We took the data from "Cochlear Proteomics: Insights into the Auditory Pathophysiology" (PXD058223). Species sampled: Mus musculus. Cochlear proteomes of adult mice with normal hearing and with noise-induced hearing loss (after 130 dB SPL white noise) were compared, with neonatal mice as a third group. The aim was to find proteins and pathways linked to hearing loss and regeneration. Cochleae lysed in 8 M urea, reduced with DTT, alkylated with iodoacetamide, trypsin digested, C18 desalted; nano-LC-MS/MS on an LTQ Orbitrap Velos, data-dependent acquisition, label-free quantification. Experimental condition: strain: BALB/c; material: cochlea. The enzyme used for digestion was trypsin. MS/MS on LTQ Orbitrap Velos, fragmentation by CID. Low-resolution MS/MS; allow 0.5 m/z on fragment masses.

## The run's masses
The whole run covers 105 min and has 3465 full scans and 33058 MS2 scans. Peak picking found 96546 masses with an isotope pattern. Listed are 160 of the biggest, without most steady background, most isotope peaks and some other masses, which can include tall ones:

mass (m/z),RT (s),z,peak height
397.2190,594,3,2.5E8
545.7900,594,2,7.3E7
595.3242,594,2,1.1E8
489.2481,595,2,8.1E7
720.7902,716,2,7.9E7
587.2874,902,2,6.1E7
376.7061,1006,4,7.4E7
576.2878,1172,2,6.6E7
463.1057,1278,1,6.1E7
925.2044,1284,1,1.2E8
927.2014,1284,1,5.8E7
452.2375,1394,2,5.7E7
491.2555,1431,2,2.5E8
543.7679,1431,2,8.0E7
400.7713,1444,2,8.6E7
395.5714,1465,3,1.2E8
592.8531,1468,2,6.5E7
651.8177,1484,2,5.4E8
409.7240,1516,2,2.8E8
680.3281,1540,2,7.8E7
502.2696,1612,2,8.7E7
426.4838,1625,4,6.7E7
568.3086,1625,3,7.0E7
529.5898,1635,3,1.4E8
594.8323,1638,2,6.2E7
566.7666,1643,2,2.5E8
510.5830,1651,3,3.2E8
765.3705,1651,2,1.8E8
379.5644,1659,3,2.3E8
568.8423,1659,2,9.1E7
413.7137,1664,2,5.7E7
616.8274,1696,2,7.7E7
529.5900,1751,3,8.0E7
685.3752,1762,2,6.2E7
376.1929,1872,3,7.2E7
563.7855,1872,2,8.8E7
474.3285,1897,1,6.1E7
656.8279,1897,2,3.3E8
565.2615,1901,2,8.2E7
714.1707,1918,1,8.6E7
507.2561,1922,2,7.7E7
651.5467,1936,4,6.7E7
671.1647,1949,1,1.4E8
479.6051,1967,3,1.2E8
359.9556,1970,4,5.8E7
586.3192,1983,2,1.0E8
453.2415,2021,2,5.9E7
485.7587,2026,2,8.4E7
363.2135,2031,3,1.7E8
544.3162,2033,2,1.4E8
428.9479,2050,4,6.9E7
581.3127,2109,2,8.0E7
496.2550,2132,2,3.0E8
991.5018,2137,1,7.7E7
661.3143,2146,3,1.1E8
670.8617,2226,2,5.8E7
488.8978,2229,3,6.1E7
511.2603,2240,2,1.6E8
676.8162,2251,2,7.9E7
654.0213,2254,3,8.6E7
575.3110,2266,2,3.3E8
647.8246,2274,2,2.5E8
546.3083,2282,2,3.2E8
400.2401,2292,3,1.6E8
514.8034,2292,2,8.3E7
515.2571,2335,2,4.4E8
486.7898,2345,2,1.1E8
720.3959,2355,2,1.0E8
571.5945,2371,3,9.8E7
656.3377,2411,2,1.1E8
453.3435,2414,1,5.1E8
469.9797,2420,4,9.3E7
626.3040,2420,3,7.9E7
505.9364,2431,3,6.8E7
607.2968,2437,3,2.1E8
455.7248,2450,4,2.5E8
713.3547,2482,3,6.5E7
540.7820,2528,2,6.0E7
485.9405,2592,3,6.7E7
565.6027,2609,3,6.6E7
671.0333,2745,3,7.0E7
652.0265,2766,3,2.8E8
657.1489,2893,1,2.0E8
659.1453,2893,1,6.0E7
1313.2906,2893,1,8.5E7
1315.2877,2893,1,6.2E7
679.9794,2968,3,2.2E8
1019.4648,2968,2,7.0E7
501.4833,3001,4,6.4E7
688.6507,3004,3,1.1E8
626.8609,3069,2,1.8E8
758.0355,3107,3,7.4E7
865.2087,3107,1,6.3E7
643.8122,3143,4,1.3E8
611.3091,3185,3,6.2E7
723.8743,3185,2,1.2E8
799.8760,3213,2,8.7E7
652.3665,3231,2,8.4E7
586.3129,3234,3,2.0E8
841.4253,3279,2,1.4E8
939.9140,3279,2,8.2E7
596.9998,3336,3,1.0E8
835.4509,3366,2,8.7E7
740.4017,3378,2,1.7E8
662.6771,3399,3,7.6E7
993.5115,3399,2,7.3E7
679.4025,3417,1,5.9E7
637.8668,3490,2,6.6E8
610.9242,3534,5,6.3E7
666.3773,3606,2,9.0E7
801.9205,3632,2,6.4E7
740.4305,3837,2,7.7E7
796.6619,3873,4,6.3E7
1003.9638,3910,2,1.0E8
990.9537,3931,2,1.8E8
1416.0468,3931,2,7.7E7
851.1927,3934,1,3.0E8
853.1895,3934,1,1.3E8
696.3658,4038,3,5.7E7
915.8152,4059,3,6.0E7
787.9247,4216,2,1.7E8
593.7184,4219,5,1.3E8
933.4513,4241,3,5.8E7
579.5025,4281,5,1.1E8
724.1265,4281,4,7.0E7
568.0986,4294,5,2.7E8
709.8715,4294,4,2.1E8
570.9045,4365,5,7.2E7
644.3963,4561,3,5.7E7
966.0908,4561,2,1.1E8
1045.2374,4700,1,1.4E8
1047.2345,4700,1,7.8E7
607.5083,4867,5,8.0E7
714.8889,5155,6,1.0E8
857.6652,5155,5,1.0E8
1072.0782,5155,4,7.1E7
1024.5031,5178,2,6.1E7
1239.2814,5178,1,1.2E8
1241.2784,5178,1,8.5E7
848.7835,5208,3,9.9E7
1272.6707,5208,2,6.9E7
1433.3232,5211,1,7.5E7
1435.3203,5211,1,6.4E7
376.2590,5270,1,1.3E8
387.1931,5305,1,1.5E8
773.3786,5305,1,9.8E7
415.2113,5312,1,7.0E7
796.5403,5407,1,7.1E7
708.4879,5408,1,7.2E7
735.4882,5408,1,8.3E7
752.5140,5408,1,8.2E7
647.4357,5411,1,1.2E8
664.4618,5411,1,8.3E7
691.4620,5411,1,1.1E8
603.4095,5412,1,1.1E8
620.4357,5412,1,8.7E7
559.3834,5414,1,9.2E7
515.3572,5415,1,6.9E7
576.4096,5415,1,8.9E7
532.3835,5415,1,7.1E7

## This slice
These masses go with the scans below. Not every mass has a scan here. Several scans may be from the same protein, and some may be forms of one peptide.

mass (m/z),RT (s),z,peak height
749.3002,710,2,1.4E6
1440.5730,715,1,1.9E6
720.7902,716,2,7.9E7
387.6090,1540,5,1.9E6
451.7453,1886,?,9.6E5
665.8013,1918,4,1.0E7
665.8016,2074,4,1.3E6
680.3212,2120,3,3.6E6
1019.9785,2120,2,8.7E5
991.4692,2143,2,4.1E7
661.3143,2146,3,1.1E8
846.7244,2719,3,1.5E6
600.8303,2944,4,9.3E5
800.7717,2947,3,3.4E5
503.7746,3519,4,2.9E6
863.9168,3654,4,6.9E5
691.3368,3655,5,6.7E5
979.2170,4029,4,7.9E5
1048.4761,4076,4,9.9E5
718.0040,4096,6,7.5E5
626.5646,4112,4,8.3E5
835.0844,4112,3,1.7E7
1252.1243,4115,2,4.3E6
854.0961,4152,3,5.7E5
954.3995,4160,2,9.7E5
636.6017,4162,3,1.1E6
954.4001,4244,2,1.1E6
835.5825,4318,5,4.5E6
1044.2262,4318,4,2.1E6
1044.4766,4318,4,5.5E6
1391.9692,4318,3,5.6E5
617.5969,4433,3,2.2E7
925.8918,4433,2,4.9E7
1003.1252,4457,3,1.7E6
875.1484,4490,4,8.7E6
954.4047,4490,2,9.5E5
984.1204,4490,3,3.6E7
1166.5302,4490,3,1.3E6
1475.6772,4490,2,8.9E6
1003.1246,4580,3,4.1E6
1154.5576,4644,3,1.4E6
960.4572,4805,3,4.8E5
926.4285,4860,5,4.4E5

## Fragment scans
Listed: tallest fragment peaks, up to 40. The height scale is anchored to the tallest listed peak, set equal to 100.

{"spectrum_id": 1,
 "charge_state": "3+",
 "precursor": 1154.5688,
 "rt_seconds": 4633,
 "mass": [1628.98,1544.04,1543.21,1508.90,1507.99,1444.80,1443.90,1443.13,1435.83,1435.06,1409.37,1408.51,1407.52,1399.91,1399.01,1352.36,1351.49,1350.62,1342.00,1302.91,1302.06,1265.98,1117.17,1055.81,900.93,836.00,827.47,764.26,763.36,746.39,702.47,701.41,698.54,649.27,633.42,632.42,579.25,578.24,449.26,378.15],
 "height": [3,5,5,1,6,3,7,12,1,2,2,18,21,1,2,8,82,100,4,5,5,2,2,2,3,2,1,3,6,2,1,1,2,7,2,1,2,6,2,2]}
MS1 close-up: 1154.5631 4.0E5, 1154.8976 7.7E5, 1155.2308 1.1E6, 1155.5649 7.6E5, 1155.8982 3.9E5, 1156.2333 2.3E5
Top candidate: [+57.0215]-C[+57.0215]C[+57.0215]AEANPPAC[+57.0215]YGTVLAEFQPLVEEPKNLVK
Certainty: tentative
Source protein: Albumin (Alb, P07724), if the peptide is right
Fragment matches: 1350.62 y24 2+, 1407.52 y25 2+, 1443.13 y26 2+, 649.27 b5, 763.36 b6, 578.24 b4, 1302.06 y23 2+, 900.93 y24 3+, 764.26 b6 13C, 633.42 y11 2+, 378.15 b2, 698.54 y6, 579.25 b4 13C

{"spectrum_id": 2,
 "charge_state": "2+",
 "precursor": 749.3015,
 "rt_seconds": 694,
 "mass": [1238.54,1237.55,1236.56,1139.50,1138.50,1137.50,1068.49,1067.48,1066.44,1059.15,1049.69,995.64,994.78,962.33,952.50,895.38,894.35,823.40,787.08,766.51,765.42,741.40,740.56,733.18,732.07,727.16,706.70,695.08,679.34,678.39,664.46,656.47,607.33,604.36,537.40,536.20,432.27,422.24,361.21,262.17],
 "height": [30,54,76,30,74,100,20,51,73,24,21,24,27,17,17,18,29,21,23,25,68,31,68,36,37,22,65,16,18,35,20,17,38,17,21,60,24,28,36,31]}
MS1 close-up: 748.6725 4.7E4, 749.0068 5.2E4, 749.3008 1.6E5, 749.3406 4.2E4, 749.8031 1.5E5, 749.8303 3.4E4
Top candidate: TC[+57.0215]VAD[+57.0215]ESAANC[+57.0215]DK
Certainty: good
Source protein: Albumin (Alb, P07724)
Fragment matches: 1137.50 y10, 1236.56 y11, 1138.50 y10 13C, 1066.44 y9, 740.56 precursor-H2O 2+, 765.42 y7, 536.20 y4, 1237.55 y11 13C, 1067.48 y9 13C, 607.33 y5, 361.21 b3, 678.39 y6, 262.17 y2 or b2, 894.35 y8, 422.24 y3, 766.51 y7 13C, 432.27 b4, 679.34 y6 13C, 895.38 y8 13C, 962.33 b9, 604.36 b5

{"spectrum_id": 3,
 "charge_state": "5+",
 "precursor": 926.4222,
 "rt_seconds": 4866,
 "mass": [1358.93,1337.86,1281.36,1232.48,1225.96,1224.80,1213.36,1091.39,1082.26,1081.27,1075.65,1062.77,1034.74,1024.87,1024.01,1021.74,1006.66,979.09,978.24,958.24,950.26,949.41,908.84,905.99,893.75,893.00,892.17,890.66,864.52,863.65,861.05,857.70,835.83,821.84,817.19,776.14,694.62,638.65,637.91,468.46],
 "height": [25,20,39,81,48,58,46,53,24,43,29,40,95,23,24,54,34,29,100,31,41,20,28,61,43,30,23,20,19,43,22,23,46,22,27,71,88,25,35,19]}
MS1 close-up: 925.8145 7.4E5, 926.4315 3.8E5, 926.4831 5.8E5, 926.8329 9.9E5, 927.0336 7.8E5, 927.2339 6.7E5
Top candidate: RHPYFYAPELLYYAEQYNEILTQC[+57.0215]C[+57.0215]AEAD[+57.0215]KESC[+57.0215]LTPK
Certainty: speculative
Other candidates: RHPYFYAPELLYYAEQYNEILTQC[+57.0215]C[+57.0215]AE[+57.0215]ADKESC[+57.0215]LTPK (speculative); RHPYFYAPELLYYAEQYNEILTQC[+57.0215]C[+57.0215]AEADKE[+57.0215]SC[+57.0215]LTPK (speculative)
The site of the modification is ambiguous.
Source protein: Albumin (Alb, P07724), if the peptide is right
Fragment matches (top candidate): 1034.74 y17 2+, 694.62 b11 2+, 776.14 b12 2+, 905.99 y22 3+, 1224.80 b19 2+, 1021.74 b16 2+, 1091.39 y18 2+, 1081.27 y26 3+, 1281.36 b20 2+, 637.91 b10 2+, 893.00 b14 2+, 1358.93 y33 3+, 892.17 b21 3+, 857.70 b13 2+, 1337.86 b21 2+ or b32 3+, 468.46 b7 2+

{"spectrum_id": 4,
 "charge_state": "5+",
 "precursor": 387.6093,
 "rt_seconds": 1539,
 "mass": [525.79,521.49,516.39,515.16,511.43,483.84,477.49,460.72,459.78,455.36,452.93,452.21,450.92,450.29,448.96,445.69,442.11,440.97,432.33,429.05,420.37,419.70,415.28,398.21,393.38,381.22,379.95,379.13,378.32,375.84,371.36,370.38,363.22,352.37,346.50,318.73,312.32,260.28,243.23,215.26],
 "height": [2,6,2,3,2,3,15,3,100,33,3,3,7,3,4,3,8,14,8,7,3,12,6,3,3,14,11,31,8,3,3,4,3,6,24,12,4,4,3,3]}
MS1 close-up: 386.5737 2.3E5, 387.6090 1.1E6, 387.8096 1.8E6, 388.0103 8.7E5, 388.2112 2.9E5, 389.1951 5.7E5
Top candidate: VC[+57.0215]LLHEKTPVSEH[+57.0215]VTK
Certainty: speculative
Other candidates: VC[+57.0215]LLHEKTPVSE[+57.0215]HVTK (speculative); VC[+57.0215]LLH[+57.0215]EKTPVSEHVTK (speculative)
The site of the modification is ambiguous.
Source protein: Albumin (Alb, P07724), if the peptide is right
Fragment matches (top candidate): 379.13 y6 2+, 477.49 y8 2+, 440.97 b7 2+, 318.73 y8 3+

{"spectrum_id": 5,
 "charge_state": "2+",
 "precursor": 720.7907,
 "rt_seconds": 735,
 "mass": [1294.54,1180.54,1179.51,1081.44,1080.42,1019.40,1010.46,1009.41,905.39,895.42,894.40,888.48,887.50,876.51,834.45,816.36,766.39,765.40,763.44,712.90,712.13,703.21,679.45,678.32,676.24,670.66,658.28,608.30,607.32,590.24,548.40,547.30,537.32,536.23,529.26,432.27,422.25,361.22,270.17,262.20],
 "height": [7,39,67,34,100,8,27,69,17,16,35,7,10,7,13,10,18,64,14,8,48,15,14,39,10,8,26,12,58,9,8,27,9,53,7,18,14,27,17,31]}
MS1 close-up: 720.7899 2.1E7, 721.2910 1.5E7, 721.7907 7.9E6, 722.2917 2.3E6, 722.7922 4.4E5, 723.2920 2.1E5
Relative to scan 2, the neutral mass is about 57.02 Da lighter. The peaks in common include scan 2's b3, b4, y3, y4, y5, y6, y7 and y8. Shifted by that mass: scan 2's b5 to 547.30, b9 to 905.39, y9 to 1009.41, y10 to 1080.42, y11 to 1179.51.
Top candidate: TC[+57.0215]VADESAANC[+57.0215]DK
Certainty: firm
Source protein: Albumin (Alb, P07724)
Fragment matches: 1080.42 y10, 1009.41 y9, 1179.51 y11, 765.40 y7, 607.32 y5, 536.23 y4, 712.13 precursor-H2O 2+, 678.32 y6, 1180.54 y11 13C, 894.40 y8, 1081.44 y10 13C, 262.20 y2, 361.22 b3, 547.30 b5, 1010.46 y9 13C, 658.28 b6-H2O, 766.39 y7 13C, 432.27 b4, 905.39 b9, 895.42 y8 13C, 422.25 y3, 763.44 b7, 679.45 y6 13C, 834.45 b8, 608.30 y5 13C, 887.50 b9-H2O, 816.36 b8-H2O, 676.24 b6, 537.32 y4 13C, 590.24 y5-NH3 or y11 2+, 670.66 y12 2+, 548.40 b5 13C, 1019.40 b10, 529.26 b5-H2O, 876.51 y8-H2O, 888.48 b9-H2O 13C, 1294.54 b12

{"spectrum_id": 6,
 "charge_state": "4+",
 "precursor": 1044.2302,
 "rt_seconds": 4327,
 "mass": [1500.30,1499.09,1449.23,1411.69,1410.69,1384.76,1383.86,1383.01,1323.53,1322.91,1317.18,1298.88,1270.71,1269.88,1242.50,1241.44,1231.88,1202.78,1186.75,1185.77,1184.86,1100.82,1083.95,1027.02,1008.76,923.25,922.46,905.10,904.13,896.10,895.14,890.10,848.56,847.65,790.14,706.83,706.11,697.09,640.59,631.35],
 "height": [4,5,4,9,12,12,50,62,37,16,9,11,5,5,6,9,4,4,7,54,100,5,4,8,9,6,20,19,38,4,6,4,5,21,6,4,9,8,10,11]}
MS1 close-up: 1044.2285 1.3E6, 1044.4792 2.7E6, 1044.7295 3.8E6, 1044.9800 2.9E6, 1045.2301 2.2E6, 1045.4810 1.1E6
Top candidate: AHC[+57.0215]LSEVEHDTMPADLPAIAADFVEDQEVC[+57.0215]KNYAEAK
Certainty: good
Source protein: Albumin (Alb, P07724)
Fragment matches: 1184.86 y21 2+, 1383.01 y25 2+, 904.13 b16 2+, 847.65 b15 2+, 922.46 y25 3+, 1322.91 y35 3+, 1410.69 b12, 1298.88 y23 2+, 631.35 b11-H2O 2+, 640.59 b11 2+, 1241.44 y22 2+, 1411.69 b12 13C, 706.11 b12 2+, 1008.76 y17 2+, 1499.09 y27 2+, 1100.82 y19 2+, 1202.78 y32 3+, 890.10 y24 3+

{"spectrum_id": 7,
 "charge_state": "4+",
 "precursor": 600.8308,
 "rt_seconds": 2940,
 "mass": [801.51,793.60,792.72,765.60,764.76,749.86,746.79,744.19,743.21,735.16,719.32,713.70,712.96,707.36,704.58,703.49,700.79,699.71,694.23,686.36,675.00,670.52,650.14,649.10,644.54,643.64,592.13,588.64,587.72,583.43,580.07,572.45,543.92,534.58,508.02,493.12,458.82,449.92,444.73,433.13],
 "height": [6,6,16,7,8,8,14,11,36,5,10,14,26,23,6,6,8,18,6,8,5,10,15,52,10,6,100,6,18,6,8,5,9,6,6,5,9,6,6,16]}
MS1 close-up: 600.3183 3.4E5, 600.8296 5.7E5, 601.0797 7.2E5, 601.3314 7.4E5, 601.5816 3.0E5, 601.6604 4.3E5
Top candidate: YTQKAPQVSTPTLVEAARNLGR
Certainty: firm
Source protein: Albumin (Alb, P07724)
Fragment matches: 592.13 b5, 649.10 y12 2+, 743.21 y14 2+, 792.72 y15 2+, 458.82 b8 2+, 686.36 y6

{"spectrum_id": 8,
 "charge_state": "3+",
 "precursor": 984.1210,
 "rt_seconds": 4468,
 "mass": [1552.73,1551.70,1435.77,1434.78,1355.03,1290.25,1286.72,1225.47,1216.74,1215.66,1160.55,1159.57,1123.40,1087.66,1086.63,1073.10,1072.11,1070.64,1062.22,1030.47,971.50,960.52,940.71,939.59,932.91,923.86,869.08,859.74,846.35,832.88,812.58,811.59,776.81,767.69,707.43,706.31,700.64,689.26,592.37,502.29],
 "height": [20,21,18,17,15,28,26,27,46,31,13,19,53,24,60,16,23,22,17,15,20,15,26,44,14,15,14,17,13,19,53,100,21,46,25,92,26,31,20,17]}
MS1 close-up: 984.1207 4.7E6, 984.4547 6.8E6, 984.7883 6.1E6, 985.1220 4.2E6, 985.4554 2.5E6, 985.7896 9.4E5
Top candidate: C[+57.0215]C[+57.0215]AEANPPAC[+57.0215]YGTVLAEFQPLVEEPK
Certainty: good
Source protein: Albumin (Alb, P07724)
Fragment matches: 811.59 y7, 706.31 b6, 1086.63 y9, 1123.40 y20 2+, 812.58 y7 13C, 767.69 b14-H2O 2+, 939.59 y8, 1215.66 y10, 689.26 b6-NH3, 1225.47 b22 2+, 1286.72 y11, 940.71 y8 13C, 700.64 y12 2+, 707.43 b6 13C, 1087.66 y9 13C, 1070.64 b19 2+, 1551.70 b14, 1552.73 b14 13C, 971.50 b9, 592.37 b5, 832.88 b15 2+, 502.29 y4, 923.86 b17-H2O 2+, 932.91 b17 2+

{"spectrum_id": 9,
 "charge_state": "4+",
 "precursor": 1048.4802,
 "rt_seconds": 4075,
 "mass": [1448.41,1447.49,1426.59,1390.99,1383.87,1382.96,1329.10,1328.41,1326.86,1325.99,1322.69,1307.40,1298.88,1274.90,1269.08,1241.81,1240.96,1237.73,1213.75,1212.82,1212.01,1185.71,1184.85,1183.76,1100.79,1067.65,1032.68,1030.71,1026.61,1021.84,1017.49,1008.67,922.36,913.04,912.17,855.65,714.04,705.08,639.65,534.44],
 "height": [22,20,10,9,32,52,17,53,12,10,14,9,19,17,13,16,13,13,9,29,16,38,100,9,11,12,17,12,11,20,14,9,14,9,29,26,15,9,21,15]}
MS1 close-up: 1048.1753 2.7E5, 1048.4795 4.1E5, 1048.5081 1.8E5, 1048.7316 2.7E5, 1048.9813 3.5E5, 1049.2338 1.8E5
Top candidate: AHC[+57.0215]LSEVEHDTM[+15.9949]PADLPAIAADFVEDQEVC[+57.0215]KNYAEAK isolated at M+1
Certainty: fair
Source protein: Albumin (Alb, P07724), if the peptide is right
Fragment matches: 1184.85 y21 2+, 1328.41 y35 3+, 1382.96 y25 2+, 912.17 b16 2+, 855.65 b15 2+, 1298.88 y23 2+, 1274.90 y34 3+, 714.04 b12 2+, 922.36 y25 3+, 1240.96 y22 2+, 1100.79 y19 2+, 1426.59 b12, 1008.67 y17 2+

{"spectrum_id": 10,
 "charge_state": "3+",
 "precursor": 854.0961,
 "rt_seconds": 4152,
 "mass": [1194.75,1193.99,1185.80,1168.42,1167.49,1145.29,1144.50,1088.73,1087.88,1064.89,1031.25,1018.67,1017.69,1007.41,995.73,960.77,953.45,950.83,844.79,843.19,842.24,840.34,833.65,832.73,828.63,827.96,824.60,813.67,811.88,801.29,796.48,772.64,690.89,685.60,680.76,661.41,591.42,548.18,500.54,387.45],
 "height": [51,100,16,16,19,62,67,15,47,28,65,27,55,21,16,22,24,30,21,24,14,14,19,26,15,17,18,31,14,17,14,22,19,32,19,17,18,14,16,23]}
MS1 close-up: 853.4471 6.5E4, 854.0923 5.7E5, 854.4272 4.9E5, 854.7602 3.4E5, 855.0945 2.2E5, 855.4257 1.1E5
Top candidate: [+57.0215]-TNC[+57.0215]DLYEKLGEYGFQNAILVR
Certainty: fair
Source protein: Albumin (Alb, P07724), if the peptide is right
Fragment matches: 1193.99 b20 2+, 1144.50 b19 2+ or y19 2+, 1031.25 b17 2+, 1017.69 y9, 1087.88 b18 2+, 685.60 y6, 813.67 y7, 950.83 y16 2+, 1064.89 y18 2+, 1018.67 y9 13C, 953.45 b7, 387.45 y3, 772.64 b12 2+, 960.77 y8, 1007.41 y17 2+, 690.89 b11 2+, 824.60 b6, 661.41 b5, 801.29 b13 2+, 995.73 b16 2+, 500.54 y4

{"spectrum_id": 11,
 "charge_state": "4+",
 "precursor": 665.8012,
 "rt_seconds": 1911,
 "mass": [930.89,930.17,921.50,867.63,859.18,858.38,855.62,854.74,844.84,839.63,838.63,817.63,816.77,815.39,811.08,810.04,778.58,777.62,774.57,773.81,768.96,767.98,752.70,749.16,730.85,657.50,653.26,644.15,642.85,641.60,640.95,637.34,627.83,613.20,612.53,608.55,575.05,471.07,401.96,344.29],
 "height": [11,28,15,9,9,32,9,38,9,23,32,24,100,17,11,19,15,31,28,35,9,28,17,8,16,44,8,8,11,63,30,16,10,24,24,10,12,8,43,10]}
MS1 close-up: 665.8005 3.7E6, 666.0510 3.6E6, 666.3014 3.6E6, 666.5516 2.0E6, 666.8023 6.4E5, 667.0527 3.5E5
Top candidate: unassigned

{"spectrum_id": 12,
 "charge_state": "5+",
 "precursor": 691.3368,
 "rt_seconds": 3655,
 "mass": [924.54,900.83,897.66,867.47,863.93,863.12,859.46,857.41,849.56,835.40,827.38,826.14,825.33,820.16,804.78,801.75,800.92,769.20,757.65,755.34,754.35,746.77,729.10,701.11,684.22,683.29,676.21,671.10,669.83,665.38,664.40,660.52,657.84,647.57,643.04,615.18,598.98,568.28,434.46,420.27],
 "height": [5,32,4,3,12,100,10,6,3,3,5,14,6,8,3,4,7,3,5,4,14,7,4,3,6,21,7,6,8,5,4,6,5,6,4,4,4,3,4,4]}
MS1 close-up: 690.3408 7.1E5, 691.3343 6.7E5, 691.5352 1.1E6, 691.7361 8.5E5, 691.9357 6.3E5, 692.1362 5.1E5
Top candidate: SLH[+57.0215]TLFGDKLC[+57.0215]AIPNLRENYGELADC[+57.0215]C[+57.0215]TK
Certainty: speculative
Other candidates: [+57.0215]-SLHTLFGDKLC[+57.0215]AIPNLRENYGELADC[+57.0215]C[+57.0215]TK (speculative); SLHTLFGD[+57.0215]KLC[+57.0215]AIPNLRENYGELADC[+57.0215]C[+57.0215]TK (speculative)
The site of the modification is ambiguous.
Source protein: Albumin (Alb, P07724), if the peptide is right
Fragment matches (top candidate): 863.12 b15 2+, 900.83 b23 3+, 683.29 y5, 754.35 y6, 820.16 b21 3+, 684.22 y5 13C, 755.34 y6 13C, 568.28 y4, 867.47 y7

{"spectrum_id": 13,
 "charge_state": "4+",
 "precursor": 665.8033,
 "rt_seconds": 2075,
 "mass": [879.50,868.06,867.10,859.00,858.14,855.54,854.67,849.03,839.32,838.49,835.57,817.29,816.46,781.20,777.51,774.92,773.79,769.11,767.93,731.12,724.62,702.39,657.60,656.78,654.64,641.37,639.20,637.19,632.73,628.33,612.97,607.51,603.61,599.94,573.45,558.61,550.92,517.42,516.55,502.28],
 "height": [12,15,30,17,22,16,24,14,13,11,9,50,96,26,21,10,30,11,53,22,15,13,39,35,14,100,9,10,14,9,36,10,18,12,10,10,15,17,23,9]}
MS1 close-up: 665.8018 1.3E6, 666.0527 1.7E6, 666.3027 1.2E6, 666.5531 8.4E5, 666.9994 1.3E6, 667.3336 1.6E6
Top candidate: not identified

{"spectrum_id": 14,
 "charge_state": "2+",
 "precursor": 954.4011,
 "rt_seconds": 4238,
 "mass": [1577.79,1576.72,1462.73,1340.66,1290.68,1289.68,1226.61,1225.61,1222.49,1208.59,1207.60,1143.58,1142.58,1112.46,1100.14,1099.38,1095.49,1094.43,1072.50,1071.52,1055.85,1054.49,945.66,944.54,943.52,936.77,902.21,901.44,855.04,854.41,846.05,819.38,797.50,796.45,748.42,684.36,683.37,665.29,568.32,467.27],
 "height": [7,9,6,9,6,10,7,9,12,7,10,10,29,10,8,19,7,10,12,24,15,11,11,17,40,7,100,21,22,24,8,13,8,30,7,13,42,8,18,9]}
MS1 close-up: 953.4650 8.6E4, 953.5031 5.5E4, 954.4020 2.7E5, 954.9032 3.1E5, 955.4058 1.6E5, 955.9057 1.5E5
Top candidate: TVMDD[+57.0215]FAQFLDTC[+57.0215]C[+57.0215]K
Certainty: speculative
Other candidates: TVMD[+57.0215]DFAQFLDTC[+57.0215]C[+57.0215]K (speculative)
The site of the modification is ambiguous.
Source protein: Albumin (Alb, P07724), if the peptide is right
Fragment matches (top candidate): 683.37 y5, 943.52 y7, 796.45 y6, 1142.58 y9, 1071.52 y8, 854.41 y13 2+, 568.32 y4, 944.54 y7 13C, 819.38 b7-H2O, 684.36 y5 13C, 1072.50 y8 13C, 1054.49 y8-NH3, 1143.58 y9 13C, 1207.60 b10-H2O, 1289.68 y10, 1112.46 b9, 1225.61 b10, 1576.72 y12, 467.27 y3, 1340.66 b11, 665.29 y5-H2O, 797.50 y6 13C, 748.42 b6-H2O, 1577.79 y12 13C, 1226.61 b10 13C, 1290.68 y10 13C

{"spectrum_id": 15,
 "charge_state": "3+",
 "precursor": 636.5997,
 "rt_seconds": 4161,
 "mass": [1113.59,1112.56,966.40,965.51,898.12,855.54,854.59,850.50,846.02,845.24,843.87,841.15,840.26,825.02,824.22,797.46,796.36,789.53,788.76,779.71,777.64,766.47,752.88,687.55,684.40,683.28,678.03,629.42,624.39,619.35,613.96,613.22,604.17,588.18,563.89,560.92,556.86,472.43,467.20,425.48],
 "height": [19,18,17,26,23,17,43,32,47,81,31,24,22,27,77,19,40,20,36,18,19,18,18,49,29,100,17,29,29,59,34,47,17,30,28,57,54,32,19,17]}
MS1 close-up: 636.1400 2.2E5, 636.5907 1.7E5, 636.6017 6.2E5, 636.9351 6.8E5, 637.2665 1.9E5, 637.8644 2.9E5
Top candidate: TVMDD[+57.0215]FAQFLDTC[+57.0215]C[+57.0215]K
Certainty: speculative
Other candidates: TVMD[+57.0215]DFAQFLDTC[+57.0215]C[+57.0215]K (speculative); [+57.0215]-TVMDDFAQFLDTC[+57.0215]C[+57.0215]K (speculative)
The site of the modification is ambiguous.
Source protein: Albumin (Alb, P07724), if the peptide is right
Fragment matches (top candidate): 683.28 y5, 619.35 b5, 556.86 b9 2+, 613.22 b10 2+, 854.59 y13 2+, 796.36 y6, 788.76 y12 2+, 472.43 y7 2+, 684.40 y5 13C, 965.51 b8, 797.46 y6 13C, 467.20 y3, 766.47 b6, 1112.56 b9, 966.40 b8 13C

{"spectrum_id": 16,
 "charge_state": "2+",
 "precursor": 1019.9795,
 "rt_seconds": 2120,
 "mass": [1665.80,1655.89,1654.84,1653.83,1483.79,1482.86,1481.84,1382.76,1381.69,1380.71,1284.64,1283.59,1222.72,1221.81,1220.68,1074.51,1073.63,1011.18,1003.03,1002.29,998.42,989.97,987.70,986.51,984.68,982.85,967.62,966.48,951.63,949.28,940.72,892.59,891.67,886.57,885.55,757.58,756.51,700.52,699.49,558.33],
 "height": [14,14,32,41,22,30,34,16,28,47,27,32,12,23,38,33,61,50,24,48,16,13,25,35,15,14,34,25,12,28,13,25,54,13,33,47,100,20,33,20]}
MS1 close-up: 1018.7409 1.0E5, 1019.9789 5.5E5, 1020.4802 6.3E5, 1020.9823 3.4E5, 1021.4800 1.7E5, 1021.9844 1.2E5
Top candidate: AADKD[+57.0215]TC[+57.0215]FSTEGPNLVTR
Certainty: good
Source protein: Albumin (Alb, P07724)
Fragment matches: 756.51 y7, 1073.63 y10, 891.67 y15 2+, 1011.18 precursor-H2O 2+, 1380.71 y12, 757.58 y7 13C, 1653.83 y14, 1220.68 y11, 986.51 y9, 1481.84 y13, 1074.51 y10 13C, 885.55 y8, 699.49 y6, 1654.84 y14 13C, 1283.59 b11, 1482.86 y13 13C, 949.28 y16 2+, 1381.69 y12 13C, 1284.64 b11 13C, 966.48 b8, 987.70 y9 13C, 1221.81 y11 13C, 558.33 b5, 984.68 y17 2+, 886.57 y8 13C

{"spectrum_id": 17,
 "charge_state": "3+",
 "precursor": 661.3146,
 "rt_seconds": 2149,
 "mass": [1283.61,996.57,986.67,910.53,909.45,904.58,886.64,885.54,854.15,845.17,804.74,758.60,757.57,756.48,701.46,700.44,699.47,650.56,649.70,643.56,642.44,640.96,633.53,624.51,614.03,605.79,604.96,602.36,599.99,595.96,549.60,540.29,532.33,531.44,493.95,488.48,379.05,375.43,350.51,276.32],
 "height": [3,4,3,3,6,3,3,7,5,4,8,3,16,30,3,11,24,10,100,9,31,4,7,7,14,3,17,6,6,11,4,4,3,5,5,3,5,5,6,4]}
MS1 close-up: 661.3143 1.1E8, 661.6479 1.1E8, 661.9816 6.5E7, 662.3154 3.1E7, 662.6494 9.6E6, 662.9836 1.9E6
Against scan 16, this peptide measures about 57.02 Da lighter. Shared peaks include scan 16's y6, y7, y8 and y9. Shifted by that mass: that scan's b8 to 909.45.
Top candidate: AADKDTC[+57.0215]FSTEGPNLVTR
Certainty: firm
Source protein: Albumin (Alb, P07724)
Fragment matches: 642.44 b12 2+, 756.48 y7, 699.47 y6, 604.96 b11-H2O 2+, 757.57 y7 13C, 614.03 b11 2+ or y16 3+, 700.44 y6 13C, 804.74 b15 2+, 885.54 y8, 909.45 b8, 350.51 y6 2+, 493.95 y9 2+, 375.43 y3, 540.29 b10-H2O 2+, 996.57 b9, 276.32 y2, 910.53 b8 13C, 1283.61 b12, 986.67 y9, 886.64 y8 13C, 904.58 b17 2+, 488.48 y4

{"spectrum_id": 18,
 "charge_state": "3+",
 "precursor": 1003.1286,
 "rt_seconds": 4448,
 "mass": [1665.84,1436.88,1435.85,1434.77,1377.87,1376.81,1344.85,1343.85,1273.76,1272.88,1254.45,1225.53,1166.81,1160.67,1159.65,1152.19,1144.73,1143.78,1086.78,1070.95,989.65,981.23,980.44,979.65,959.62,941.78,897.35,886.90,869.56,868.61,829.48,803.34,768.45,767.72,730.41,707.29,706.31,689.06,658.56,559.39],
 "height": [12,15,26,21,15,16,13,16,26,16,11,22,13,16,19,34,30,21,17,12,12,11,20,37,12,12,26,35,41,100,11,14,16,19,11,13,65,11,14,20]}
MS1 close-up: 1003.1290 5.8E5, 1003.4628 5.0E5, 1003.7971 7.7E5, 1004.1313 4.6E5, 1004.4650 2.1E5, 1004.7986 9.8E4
Top candidate: C[+57.0215]C[+57.0215]AEANPPAC[+57.0215]YGTVLAEFQPLVE[+57.0215]EPK
Certainty: speculative
Other candidates: C[+57.0215]C[+57.0215]AEANPPAC[+57.0215]YGTVLAEFQPLVEE[+57.0215]PK (speculative)
The site of the modification is ambiguous.
Source protein: Albumin (Alb, P07724), if the peptide is right
Fragment matches (top candidate): 868.61 y7, 706.31 b6, 869.56 y7 13C, 979.65 y8-NH3, 1225.53 b22 2+, 1143.78 y9, 559.39 y4, 1272.88 y10, 1343.85 y11, 658.56 y5, 803.34 b7, 707.29 b6 13C, 1344.85 y11 13C, 1166.81 b21-H2O 2+, 1070.95 b19 2+

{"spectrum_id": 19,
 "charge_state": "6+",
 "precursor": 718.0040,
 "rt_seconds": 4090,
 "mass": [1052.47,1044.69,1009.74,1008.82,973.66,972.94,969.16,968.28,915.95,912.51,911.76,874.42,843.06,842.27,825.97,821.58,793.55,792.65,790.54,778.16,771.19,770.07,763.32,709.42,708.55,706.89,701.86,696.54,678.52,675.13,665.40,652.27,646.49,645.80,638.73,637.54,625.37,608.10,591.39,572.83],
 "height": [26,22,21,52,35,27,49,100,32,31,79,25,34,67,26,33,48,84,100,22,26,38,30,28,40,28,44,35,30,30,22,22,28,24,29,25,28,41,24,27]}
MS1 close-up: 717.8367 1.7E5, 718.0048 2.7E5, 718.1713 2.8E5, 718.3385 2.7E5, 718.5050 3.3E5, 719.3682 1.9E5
Top candidate: KAHC[+57.0215]LSEVEHDTMPADLPAIAADFVEDQEVC[+57.0215]KN[+0.9840]YAEAK
Certainty: speculative
Other candidates: KAHC[+57.0215]LSEVEHDTMPADLPAIAADFVEDQ[+0.9840]EVC[+57.0215]KNYAEAK (speculative); KAHC[+57.0215]LSEVEHDTMPADLPAIAADFVEDQEVC[+57.0215]KNYAEAK isolated at M+1 (speculative)
Source protein: Albumin (Alb, P07724), if the peptide is right
Fragment matches (top candidate): 790.54 y21 3+, 701.86 b19 3+, 770.07 b13 2+, 696.54 y6, 763.32 b21 3+, 1052.47 b19 2+, 874.42 b24 3+, 1044.69 y18 2+

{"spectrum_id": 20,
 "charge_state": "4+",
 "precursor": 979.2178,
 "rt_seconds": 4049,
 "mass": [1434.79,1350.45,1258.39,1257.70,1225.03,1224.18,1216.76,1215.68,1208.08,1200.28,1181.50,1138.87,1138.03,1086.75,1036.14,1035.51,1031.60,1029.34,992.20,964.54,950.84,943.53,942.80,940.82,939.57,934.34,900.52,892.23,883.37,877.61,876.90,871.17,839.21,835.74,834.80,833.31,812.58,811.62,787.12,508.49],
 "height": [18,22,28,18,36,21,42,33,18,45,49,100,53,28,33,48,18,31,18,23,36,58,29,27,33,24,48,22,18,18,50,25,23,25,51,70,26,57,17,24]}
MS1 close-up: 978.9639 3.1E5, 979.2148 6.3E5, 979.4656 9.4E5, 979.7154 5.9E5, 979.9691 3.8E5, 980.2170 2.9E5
Top candidate: KYEATLEKC[+57.0215]C[+57.0215]AEANPPAC[+57.0215]YGTVLAEFQPLVEEPK isolated at M+1
Certainty: good
Source protein: Albumin (Alb, P07724)
Fragment matches: 943.53 b25 3+, 811.62 y7, 1138.03 b30 3+, 876.90 b23 3+, 900.52 b24 3+, 1215.68 y10, 939.57 y8, 1086.75 y9, 812.58 y7 13C, 839.21 b22 3+, 1224.18 b32 3+, 1257.70 b22 2+, 1208.08 b21 2+ or y32 3+

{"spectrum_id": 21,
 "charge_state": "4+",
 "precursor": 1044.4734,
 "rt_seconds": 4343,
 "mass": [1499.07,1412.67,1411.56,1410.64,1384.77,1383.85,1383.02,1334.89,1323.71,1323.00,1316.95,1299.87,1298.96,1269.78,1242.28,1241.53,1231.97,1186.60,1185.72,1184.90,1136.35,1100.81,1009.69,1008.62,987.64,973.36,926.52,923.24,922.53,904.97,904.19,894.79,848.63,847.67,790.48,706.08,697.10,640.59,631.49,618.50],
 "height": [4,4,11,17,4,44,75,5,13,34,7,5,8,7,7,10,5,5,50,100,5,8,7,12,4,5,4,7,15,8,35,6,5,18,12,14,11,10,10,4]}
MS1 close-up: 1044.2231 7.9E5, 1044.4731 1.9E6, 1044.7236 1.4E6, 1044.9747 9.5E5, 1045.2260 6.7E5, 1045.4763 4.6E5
Top candidate: AHC[+57.0215]LSEVEHDTMPADLPAIAADFVEDQEVC[+57.0215]KN[+0.9840]YAEAK
Certainty: tentative
Other candidates: AHC[+57.0215]LSEVEHDTMPADLPAIAADFVEDQ[+0.9840]EVC[+57.0215]KNYAEAK (speculative)
The site of the modification is ambiguous.
Source protein: Albumin (Alb, P07724), if the peptide is right
Fragment matches (top candidate): 1184.90 y21 2+, 1383.02 y25 2+, 904.19 b16 2+, 1323.00 y35 3+, 847.67 b15 2+, 1410.64 b12, 922.53 y25 3+, 706.08 b12 2+, 1323.71 y11-NH3, 1411.56 b12 13C, 631.49 b11-H2O 2+, 1241.53 y22 2+, 640.59 b11 2+, 1100.81 y19 2+, 1298.96 y23 2+, 1269.78 y34 3+, 973.36 y16 2+, 1231.97 y33 3+, 1334.89 y24 2+, 1499.07 y27 2+, 926.52 b8

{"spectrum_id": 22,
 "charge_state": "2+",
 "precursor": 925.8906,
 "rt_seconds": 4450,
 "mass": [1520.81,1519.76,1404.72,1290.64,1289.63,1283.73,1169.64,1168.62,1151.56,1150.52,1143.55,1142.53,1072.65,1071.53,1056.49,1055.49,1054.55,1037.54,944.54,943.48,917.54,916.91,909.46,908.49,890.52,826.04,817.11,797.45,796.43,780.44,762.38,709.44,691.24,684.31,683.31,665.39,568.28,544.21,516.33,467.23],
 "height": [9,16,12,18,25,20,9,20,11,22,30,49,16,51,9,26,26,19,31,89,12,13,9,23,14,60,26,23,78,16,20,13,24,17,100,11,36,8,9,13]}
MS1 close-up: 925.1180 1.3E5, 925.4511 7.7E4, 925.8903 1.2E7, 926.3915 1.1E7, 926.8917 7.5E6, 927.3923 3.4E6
Top candidate: TVMDDFAQFLDTC[+57.0215]C[+57.0215]K
Certainty: firm
Source protein: Albumin (Alb, P07724)
Fragment matches: 683.31 y5, 943.48 y7, 796.43 y6, 826.04 y13 2+, 1071.53 y8, 1142.53 y9, 568.28 y4, 944.54 y7 13C, 1143.55 y9 13C, 1054.55 y8-NH3, 1289.63 y10, 691.24 b6-H2O, 797.45 y6 13C, 908.49 b8, 1150.52 b10-H2O, 1168.62 b10, 762.38 b7-H2O, 1283.73 b11, 1037.54 b9-H2O, 1290.64 y10 13C, 684.31 y5 13C, 1072.65 y8 13C, 780.44 b7, 1519.76 y12, 890.52 b8-H2O, 709.44 b6, 916.91 precursor-H2O 2+, 467.23 y3, 1404.72 y11, 665.39 y5-H2O, 1520.81 y12 13C, 1169.64 b10 13C, 909.46 b8 13C, 544.21 b5-H2O

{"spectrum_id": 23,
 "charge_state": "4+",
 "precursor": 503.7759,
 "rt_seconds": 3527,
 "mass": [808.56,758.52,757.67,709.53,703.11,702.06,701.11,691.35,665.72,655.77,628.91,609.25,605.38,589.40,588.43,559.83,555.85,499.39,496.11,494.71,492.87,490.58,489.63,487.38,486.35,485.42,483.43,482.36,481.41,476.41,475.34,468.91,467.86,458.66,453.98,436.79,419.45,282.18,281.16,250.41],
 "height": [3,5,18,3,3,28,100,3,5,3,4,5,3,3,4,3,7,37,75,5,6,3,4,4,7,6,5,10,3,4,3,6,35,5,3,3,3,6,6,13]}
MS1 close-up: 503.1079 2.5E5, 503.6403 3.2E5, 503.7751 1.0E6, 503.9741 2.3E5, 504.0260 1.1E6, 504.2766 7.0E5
Top candidate: [+57.0215]-SLHTLFGDKLC[+57.0215]AIPNLR
Certainty: speculative
Other candidates: SLH[+57.0215]TLFGDKLC[+57.0215]AIPNLR (speculative)
The site of the modification is ambiguous.
Source protein: Albumin (Alb, P07724), if the peptide is right
Fragment matches (top candidate): 701.11 b12 2+, 496.11 b4, 467.86 b12 3+, 757.67 b13 2+, 250.41 y4 2+, 482.36 y4-NH3, 609.25 b5, 628.91 y11 2+

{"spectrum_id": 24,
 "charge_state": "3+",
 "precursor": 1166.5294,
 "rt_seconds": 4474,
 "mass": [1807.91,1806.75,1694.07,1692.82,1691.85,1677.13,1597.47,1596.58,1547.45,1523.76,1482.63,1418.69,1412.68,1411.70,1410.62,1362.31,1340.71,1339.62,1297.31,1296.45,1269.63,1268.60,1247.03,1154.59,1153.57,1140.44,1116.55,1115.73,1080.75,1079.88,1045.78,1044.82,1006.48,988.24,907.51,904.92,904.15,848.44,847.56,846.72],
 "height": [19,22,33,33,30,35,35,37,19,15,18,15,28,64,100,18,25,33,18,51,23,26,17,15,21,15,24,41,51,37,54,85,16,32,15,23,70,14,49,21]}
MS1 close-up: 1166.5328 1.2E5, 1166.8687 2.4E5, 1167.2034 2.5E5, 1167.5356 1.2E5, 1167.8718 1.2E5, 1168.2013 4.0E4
Compared with scan 6, this peptide measures about 676.33 Da lighter. The peaks in common include that scan's b15 2+ and b16 2+. Shifted by that mass, divided by the ion's charge: scan 6's y21 2+ to 846.72 (y15 2+ here).
Top candidate: AHC[+57.0215]LSEVEHDTMPADLPAIAADFVEDQEVC[+57.0215]K
Certainty: good
Source protein: Albumin (Alb, P07724)
Fragment matches: 1410.62 y12 or b12, 1044.82 y19 2+ or b19 2+, 904.15 b16 2+, 1296.45 b24 2+, 847.56 b15 2+, 1115.73 b21 2+, 1079.88 b20 2+, 1596.58 b29 2+, 1692.82 y15 13C, 1339.62 y11, 988.24 b18 2+, 1691.85 y15, 1268.60 y10, 1340.71 y11 13C, 1269.63 y10 13C, 1806.75 b16, 1153.57 y9, 846.72 y15 2+, 1807.91 b16 13C, 1482.63 b27 2+, 1247.03 b23 2+, 1006.48 y8, 1154.59 y9 13C, 1523.76 y13, 907.51 y7

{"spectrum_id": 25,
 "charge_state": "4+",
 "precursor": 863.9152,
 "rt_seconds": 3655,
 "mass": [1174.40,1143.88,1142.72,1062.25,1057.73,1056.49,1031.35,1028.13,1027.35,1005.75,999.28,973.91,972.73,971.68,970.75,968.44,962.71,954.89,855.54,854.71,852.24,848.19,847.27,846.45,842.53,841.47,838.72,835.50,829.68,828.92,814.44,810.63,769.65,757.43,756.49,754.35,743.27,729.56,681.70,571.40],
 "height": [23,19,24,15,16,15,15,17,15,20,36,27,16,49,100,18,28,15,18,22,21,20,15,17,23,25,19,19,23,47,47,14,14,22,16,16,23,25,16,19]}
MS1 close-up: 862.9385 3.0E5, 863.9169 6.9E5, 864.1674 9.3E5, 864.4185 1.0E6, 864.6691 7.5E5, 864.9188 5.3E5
Top candidate: SLH[+57.0215]TLFGDKLC[+57.0215]AIPNLRENYGELADC[+57.0215]C[+57.0215]TK
Certainty: speculative
Other candidates: [+57.0215]-SLHTLFGDKLC[+57.0215]AIPNLRENYGELADC[+57.0215]C[+57.0215]TK (speculative); SLHTLFGD[+57.0215]KLC[+57.0215]AIPNLRENYGELADC[+57.0215]C[+57.0215]TK (speculative)
The site of the modification is ambiguous.
Source protein: Albumin (Alb, P07724), if the peptide is right
Fragment matches (top candidate): 970.75 y16 2+, 1142.72 y19 2+, 757.43 b13 2+, 754.35 y6, 756.49 b6, 1056.49 b9, 1027.35 y17 2+, 1062.25 b18 2+

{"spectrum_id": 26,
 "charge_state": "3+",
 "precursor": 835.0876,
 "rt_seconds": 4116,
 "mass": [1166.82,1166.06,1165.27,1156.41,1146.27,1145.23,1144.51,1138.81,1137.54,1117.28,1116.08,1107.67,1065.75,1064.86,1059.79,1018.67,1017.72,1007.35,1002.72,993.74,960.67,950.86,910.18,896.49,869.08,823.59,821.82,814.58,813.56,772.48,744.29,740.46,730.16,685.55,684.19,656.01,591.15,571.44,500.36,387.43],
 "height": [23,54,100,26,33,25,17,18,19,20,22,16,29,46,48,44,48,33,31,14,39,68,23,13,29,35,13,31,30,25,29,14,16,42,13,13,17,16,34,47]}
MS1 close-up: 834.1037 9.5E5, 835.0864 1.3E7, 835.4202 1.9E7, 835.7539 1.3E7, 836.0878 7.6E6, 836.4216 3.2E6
Top candidate: TNC[+57.0215]DLYEKLGEYGFQNAILVR
Certainty: good
Source protein: Albumin (Alb, P07724)
Fragment matches: 1165.27 b20 2+, 950.86 y16 2+, 1017.72 y9, 387.43 y3, 1064.86 y18 2+, 685.55 y6, 960.67 y8, 500.36 y4, 1007.35 y17 2+, 1002.72 b17 2+, 813.56 y7, 869.08 y15 2+, 744.29 b12 2+, 772.48 b13 2+, 910.18 b15 2+, 1137.54 b9, 591.15 y10 2+, 1144.51 y19 2+, 571.44 y5, 740.46 y13 2+, 993.74 b17-H2O 2+, 684.19 y12 2+, 896.49 b7

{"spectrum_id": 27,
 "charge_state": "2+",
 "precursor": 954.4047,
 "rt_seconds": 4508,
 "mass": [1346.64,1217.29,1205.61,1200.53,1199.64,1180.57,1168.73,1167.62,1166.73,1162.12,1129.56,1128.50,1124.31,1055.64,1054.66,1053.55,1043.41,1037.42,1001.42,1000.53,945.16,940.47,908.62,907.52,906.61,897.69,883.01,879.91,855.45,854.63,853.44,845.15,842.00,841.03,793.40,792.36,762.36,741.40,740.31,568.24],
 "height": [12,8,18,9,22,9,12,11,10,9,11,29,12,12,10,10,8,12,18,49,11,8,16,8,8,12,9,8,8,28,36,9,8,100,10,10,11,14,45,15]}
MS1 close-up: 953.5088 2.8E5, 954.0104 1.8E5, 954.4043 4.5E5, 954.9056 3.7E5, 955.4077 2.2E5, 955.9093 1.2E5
Compared with scan 22, this peptide measures about 57.03 Da heavier. The peaks in common include scan 22's b8, b10 and y4. Shifted by that mass: that scan's y5 to 740.31, y6 to 853.44, y7 to 1000.53, y8 to 1128.50, y9 to 1199.64.
Top candidate: TVMDDFAQFLD[+57.0215]TC[+57.0215]C[+57.0215]K
Certainty: good
Source protein: Albumin (Alb, P07724)
Fragment matches: 1000.53 y7, 740.31 y5, 853.44 y6, 1128.50 y8, 1199.64 y9, 1001.42 y7 13C, 908.62 b8, 568.24 y4, 741.40 y5 13C, 1168.73 b10, 1037.42 b9-H2O, 1346.64 y10, 1055.64 b9, 1129.56 y8 13C, 762.36 b7-H2O, 1200.53 y9 13C

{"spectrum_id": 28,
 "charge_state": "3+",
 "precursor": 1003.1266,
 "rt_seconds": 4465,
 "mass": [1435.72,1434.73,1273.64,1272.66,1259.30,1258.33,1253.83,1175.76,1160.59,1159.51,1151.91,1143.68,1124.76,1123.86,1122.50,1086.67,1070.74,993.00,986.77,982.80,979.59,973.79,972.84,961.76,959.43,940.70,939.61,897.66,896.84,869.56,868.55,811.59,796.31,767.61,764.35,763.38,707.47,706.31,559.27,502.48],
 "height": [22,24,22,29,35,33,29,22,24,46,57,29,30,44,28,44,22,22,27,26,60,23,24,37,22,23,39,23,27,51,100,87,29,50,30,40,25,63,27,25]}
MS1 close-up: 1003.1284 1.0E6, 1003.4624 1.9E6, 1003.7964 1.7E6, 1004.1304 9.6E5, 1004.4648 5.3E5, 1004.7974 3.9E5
Top candidate: C[+57.0215]C[+57.0215]AEANPPAC[+57.0215]YGTVLAE[+57.0215]FQPLVEEPK
Certainty: speculative
Other candidates: [+57.0215]-C[+57.0215]C[+57.0215]AEANPPAC[+57.0215]YGTVLAEFQPLVEEPK (speculative)
The site of the modification is ambiguous.
Source protein: Albumin (Alb, P07724), if the peptide is right
Fragment matches (top candidate): 868.55 b16 2+, 811.59 y7, 706.31 b6, 1151.91 y20 2+, 767.61 b14-H2O 2+, 1086.67 y9, 939.61 y8, 961.76 b17 2+, 1253.83 b22 2+, 1272.66 y10, 707.47 b6 13C, 502.48 y4, 940.70 y8 13C, 1273.64 y10 13C

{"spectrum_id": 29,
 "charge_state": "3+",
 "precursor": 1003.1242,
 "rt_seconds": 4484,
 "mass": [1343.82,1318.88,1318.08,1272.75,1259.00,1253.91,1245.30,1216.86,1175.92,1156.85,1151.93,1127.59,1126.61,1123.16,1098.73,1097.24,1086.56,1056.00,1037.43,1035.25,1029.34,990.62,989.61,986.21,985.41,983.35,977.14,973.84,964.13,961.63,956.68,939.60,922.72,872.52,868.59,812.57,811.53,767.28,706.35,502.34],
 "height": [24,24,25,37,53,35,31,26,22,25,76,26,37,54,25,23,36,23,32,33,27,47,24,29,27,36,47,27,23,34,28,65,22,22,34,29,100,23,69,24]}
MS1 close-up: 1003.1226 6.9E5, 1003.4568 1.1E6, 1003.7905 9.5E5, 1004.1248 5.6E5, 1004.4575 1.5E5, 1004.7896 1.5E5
Top candidate: C[+57.0215]C[+57.0215]AEANPPAC[+57.0215]YGTVLAE[+57.0215]FQPLVEEPK
Certainty: tentative
Source protein: Albumin (Alb, P07724), if the peptide is right
Fragment matches: 811.53 y7, 1151.93 y20 2+, 706.35 b6, 939.60 y8, 1272.75 y10, 1086.56 y9, 1253.91 b22 2+, 868.59 b16 2+, 961.63 b17 2+, 1035.25 b18 2+, 812.57 y7 13C, 1318.08 b23 2+, 1343.82 y11, 502.34 y4, 767.28 b14-H2O 2+

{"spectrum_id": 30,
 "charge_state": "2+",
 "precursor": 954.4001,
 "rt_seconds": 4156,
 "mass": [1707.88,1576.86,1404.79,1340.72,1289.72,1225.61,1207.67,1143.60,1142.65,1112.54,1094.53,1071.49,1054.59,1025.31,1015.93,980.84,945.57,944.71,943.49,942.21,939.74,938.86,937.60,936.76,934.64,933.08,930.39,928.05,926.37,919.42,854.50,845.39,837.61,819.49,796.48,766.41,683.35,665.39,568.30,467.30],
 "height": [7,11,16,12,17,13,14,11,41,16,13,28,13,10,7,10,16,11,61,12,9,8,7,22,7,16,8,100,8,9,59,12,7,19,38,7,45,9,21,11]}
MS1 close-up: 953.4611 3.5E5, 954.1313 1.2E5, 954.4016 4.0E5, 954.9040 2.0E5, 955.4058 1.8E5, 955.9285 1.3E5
Compared with scan 22, this peptide measures about 57.02 Da heavier. The peaks in common include that scan's y4, y5, y6, y7, y8, y9, y10 and y11. Moved by the same mass: scan 22's b6 to 766.41, b7 to 837.61, b10 to 1225.61, b11 to 1340.72, y12 to 1576.86.
Top candidate: TVMD[+57.0215]DFAQFLDTC[+57.0215]C[+57.0215]K
Certainty: fair
Other candidates: TVMDD[+57.0215]FAQFLDTC[+57.0215]C[+57.0215]K (speculative); TVM[+57.0215]DDFAQFLDTC[+57.0215]C[+57.0215]K (speculative)
The site of the modification is ambiguous.
Source protein: Albumin (Alb, P07724)
Fragment matches (top candidate): 943.49 y7, 854.50 y13 2+, 683.35 y5, 1142.65 y9, 796.48 y6, 1071.49 y8, 568.30 y4, 819.49 b7-H2O, 1289.72 y10, 1404.79 y11, 1112.54 b9, 945.57 precursor-H2O 2+, 1207.67 b10-H2O, 1054.59 y8-NH3, 1225.61 b10, 1094.53 b9-H2O, 1340.72 b11, 1143.60 y9 13C, 1576.86 y12, 467.30 y3, 665.39 y5-H2O, 766.41 b6, 837.61 b7, 1707.88 y13

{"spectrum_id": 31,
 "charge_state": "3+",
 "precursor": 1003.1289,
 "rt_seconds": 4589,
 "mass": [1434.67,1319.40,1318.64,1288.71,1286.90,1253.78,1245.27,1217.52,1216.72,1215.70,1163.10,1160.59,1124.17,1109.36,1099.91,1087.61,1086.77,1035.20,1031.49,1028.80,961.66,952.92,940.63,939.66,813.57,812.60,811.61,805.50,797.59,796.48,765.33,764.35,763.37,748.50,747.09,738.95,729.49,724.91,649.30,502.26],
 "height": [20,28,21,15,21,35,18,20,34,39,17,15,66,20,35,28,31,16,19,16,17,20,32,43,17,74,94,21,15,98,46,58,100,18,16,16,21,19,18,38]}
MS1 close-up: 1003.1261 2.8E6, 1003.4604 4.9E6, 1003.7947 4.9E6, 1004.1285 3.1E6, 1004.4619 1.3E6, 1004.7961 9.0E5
Top candidate: [+57.0215]-C[+57.0215]C[+57.0215]AEANPPAC[+57.0215]YGTVLAEFQPLVEEPK
Certainty: speculative
Source protein: Albumin (Alb, P07724), if the peptide is right
Fragment matches: 763.37 b6, 811.61 y7, 764.35 b6 13C, 939.66 y8, 1215.70 y10, 502.26 y4, 1253.78 b22 2+, 1216.72 y10 13C, 940.63 y8 13C, 1086.77 y9, 1286.90 y11, 649.30 b5, 961.66 b17 2+, 1035.20 b18 2+, 1160.59 a10

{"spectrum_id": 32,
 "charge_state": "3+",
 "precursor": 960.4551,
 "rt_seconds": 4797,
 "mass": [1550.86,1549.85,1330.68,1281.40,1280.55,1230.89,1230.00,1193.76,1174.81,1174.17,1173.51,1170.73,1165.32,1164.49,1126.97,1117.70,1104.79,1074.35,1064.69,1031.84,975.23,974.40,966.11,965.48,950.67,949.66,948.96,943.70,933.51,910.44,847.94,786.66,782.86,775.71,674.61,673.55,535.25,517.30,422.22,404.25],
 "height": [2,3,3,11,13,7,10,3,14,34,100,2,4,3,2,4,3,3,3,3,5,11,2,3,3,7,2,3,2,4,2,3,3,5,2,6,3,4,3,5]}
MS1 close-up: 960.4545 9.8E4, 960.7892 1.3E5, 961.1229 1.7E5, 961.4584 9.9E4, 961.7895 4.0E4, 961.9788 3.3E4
Top candidate: C[+57.0215]C[+57.0215]TLPE[+57.0215]DQRLPC[+57.0215]VEDYLSAILNR
Certainty: tentative
Other candidates: C[+57.0215]C[+57.0215]TLPED[+57.0215]QRLPC[+57.0215]VEDYLSAILNR (speculative)
The site of the modification is ambiguous.
Source protein: Albumin (Alb, P07724), if the peptide is right
Fragment matches (top candidate): 1173.51 y19 2+, 1174.17 b19-H2O 2+, 1280.55 y21 2+, 974.40 y16 2+, 1230.00 y20 2+, 949.66 y8, 673.55 y6, 775.71 y13 2+, 404.25 b3-H2O, 517.30 b4-H2O, 1193.76 y10, 422.22 b3, 1031.84 y17 2+, 786.66 y7, 1330.68 b10, 1064.69 y9, 1549.85 y13, 535.25 b4, 950.67 y8 13C, 966.11 b15 2+, 1550.86 y13 13C, 674.61 y6 13C, 933.51 b7

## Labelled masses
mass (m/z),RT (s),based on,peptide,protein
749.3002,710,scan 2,TC[+57.0215]VAD[+57.0215]ESAANC[+57.0215]DK,Alb
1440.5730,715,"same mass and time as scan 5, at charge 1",TC[+57.0215]VADESAANC[+57.0215]DK,Alb
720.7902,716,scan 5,TC[+57.0215]VADESAANC[+57.0215]DK,Alb
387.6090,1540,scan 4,VC[+57.0215]LLHEKTPVSEH[+57.0215]VTK (only a guess),"Alb, if the peptide is right"
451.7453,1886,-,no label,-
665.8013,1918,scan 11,no label,-
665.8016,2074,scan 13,no label,-
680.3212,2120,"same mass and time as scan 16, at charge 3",AADKD[+57.0215]TC[+57.0215]FSTEGPNLVTR,Alb
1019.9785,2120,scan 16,AADKD[+57.0215]TC[+57.0215]FSTEGPNLVTR,Alb
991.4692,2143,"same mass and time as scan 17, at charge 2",AADKDTC[+57.0215]FSTEGPNLVTR,Alb
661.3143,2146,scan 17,AADKDTC[+57.0215]FSTEGPNLVTR,Alb
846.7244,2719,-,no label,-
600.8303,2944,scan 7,YTQKAPQVSTPTLVEAARNLGR,Alb
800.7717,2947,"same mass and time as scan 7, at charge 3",YTQKAPQVSTPTLVEAARNLGR,Alb
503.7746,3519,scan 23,[+57.0215]-SLHTLFGDKLC[+57.0215]AIPNLR (only a guess),"Alb, if the peptide is right"
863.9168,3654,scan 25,SLH[+57.0215]TLFGDKLC[+57.0215]AIPNLRENYGELADC[+57.0215]C[+57.0215]TK (only a guess),"Alb, if the peptide is right"
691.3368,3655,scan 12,SLH[+57.0215]TLFGDKLC[+57.0215]AIPNLRENYGELADC[+57.0215]C[+57.0215]TK (only a guess),"Alb, if the peptide is right"
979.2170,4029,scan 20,KYEATLEKC[+57.0215]C[+57.0215]AEANPPAC[+57.0215]YGTVLAEFQPLVEEPK isolated at M+1,Alb
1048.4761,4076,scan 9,AHC[+57.0215]LSEVEHDTM[+15.9949]PADLPAIAADFVEDQEVC[+57.0215]KNYAEAK isolated at M+1 (uncertain),"Alb, if the peptide is right"
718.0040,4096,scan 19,KAHC[+57.0215]LSEVEHDTMPADLPAIAADFVEDQEVC[+57.0215]KN[+0.9840]YAEAK (only a guess),"Alb, if the peptide is right"
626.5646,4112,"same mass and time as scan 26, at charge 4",TNC[+57.0215]DLYEKLGEYGFQNAILVR,Alb
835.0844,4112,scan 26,TNC[+57.0215]DLYEKLGEYGFQNAILVR,Alb
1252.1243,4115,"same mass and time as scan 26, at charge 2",TNC[+57.0215]DLYEKLGEYGFQNAILVR,Alb
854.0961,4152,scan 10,[+57.0215]-TNC[+57.0215]DLYEKLGEYGFQNAILVR (uncertain),"Alb, if the peptide is right"
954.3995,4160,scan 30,TVMD[+57.0215]DFAQFLDTC[+57.0215]C[+57.0215]K (site uncertain),Alb
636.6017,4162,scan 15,TVMDD[+57.0215]FAQFLDTC[+57.0215]C[+57.0215]K (only a guess),"Alb, if the peptide is right"
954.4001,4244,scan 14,TVMDD[+57.0215]FAQFLDTC[+57.0215]C[+57.0215]K (only a guess),"Alb, if the peptide is right"
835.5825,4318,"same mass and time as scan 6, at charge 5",AHC[+57.0215]LSEVEHDTMPADLPAIAADFVEDQEVC[+57.0215]KNYAEAK,Alb
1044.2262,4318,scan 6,AHC[+57.0215]LSEVEHDTMPADLPAIAADFVEDQEVC[+57.0215]KNYAEAK,Alb
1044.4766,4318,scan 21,AHC[+57.0215]LSEVEHDTMPADLPAIAADFVEDQEVC[+57.0215]KN[+0.9840]YAEAK (only a guess),"Alb, if the peptide is right"
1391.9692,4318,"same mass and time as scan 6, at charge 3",AHC[+57.0215]LSEVEHDTMPADLPAIAADFVEDQEVC[+57.0215]KNYAEAK,Alb
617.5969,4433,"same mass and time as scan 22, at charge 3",TVMDDFAQFLDTC[+57.0215]C[+57.0215]K,Alb
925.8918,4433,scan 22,TVMDDFAQFLDTC[+57.0215]C[+57.0215]K,Alb
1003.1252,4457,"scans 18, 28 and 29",C[+57.0215]C[+57.0215]AEANPPAC[+57.0215]YGTVLAE[+57.0215]FQPLVEEPK (only a guess),"Alb, if the peptide is right"
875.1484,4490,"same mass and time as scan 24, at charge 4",AHC[+57.0215]LSEVEHDTMPADLPAIAADFVEDQEVC[+57.0215]K,Alb
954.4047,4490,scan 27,TVMDDFAQFLD[+57.0215]TC[+57.0215]C[+57.0215]K,Alb
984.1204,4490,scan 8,C[+57.0215]C[+57.0215]AEANPPAC[+57.0215]YGTVLAEFQPLVEEPK,Alb
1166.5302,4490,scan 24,AHC[+57.0215]LSEVEHDTMPADLPAIAADFVEDQEVC[+57.0215]K,Alb
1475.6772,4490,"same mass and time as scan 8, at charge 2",C[+57.0215]C[+57.0215]AEANPPAC[+57.0215]YGTVLAEFQPLVEEPK,Alb
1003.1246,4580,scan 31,[+57.0215]-C[+57.0215]C[+57.0215]AEANPPAC[+57.0215]YGTVLAEFQPLVEEPK (only a guess),"Alb, if the peptide is right"
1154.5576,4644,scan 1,[+57.0215]-C[+57.0215]C[+57.0215]AEANPPAC[+57.0215]YGTVLAEFQPLVEEPKNLVK (only a guess),"Alb, if the peptide is right"
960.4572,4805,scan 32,C[+57.0215]C[+57.0215]TLPE[+57.0215]DQRLPC[+57.0215]VEDYLSAILNR (uncertain),"Alb, if the peptide is right"
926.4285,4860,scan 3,RHPYFYAPELLYYAEQYNEILTQC[+57.0215]C[+57.0215]AEAD[+57.0215]KESC[+57.0215]LTPK (only a guess),"Alb, if the peptide is right"

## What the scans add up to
- Scans 2, 5, 6, 7, 8, 16, 17, 20, 22, 24, 26, 27 and 30: 9 peptides of Albumin (Alb, P07724). These scans cover residues 76-88, 311-347, 376-409, 414-456 and 570-602 of its 608 residues. Scans 1, 3, 4, 9, 10, 12, 14, 15, 18, 19, 21, 23, 25, 28, 29, 31 and 32 may belong here too.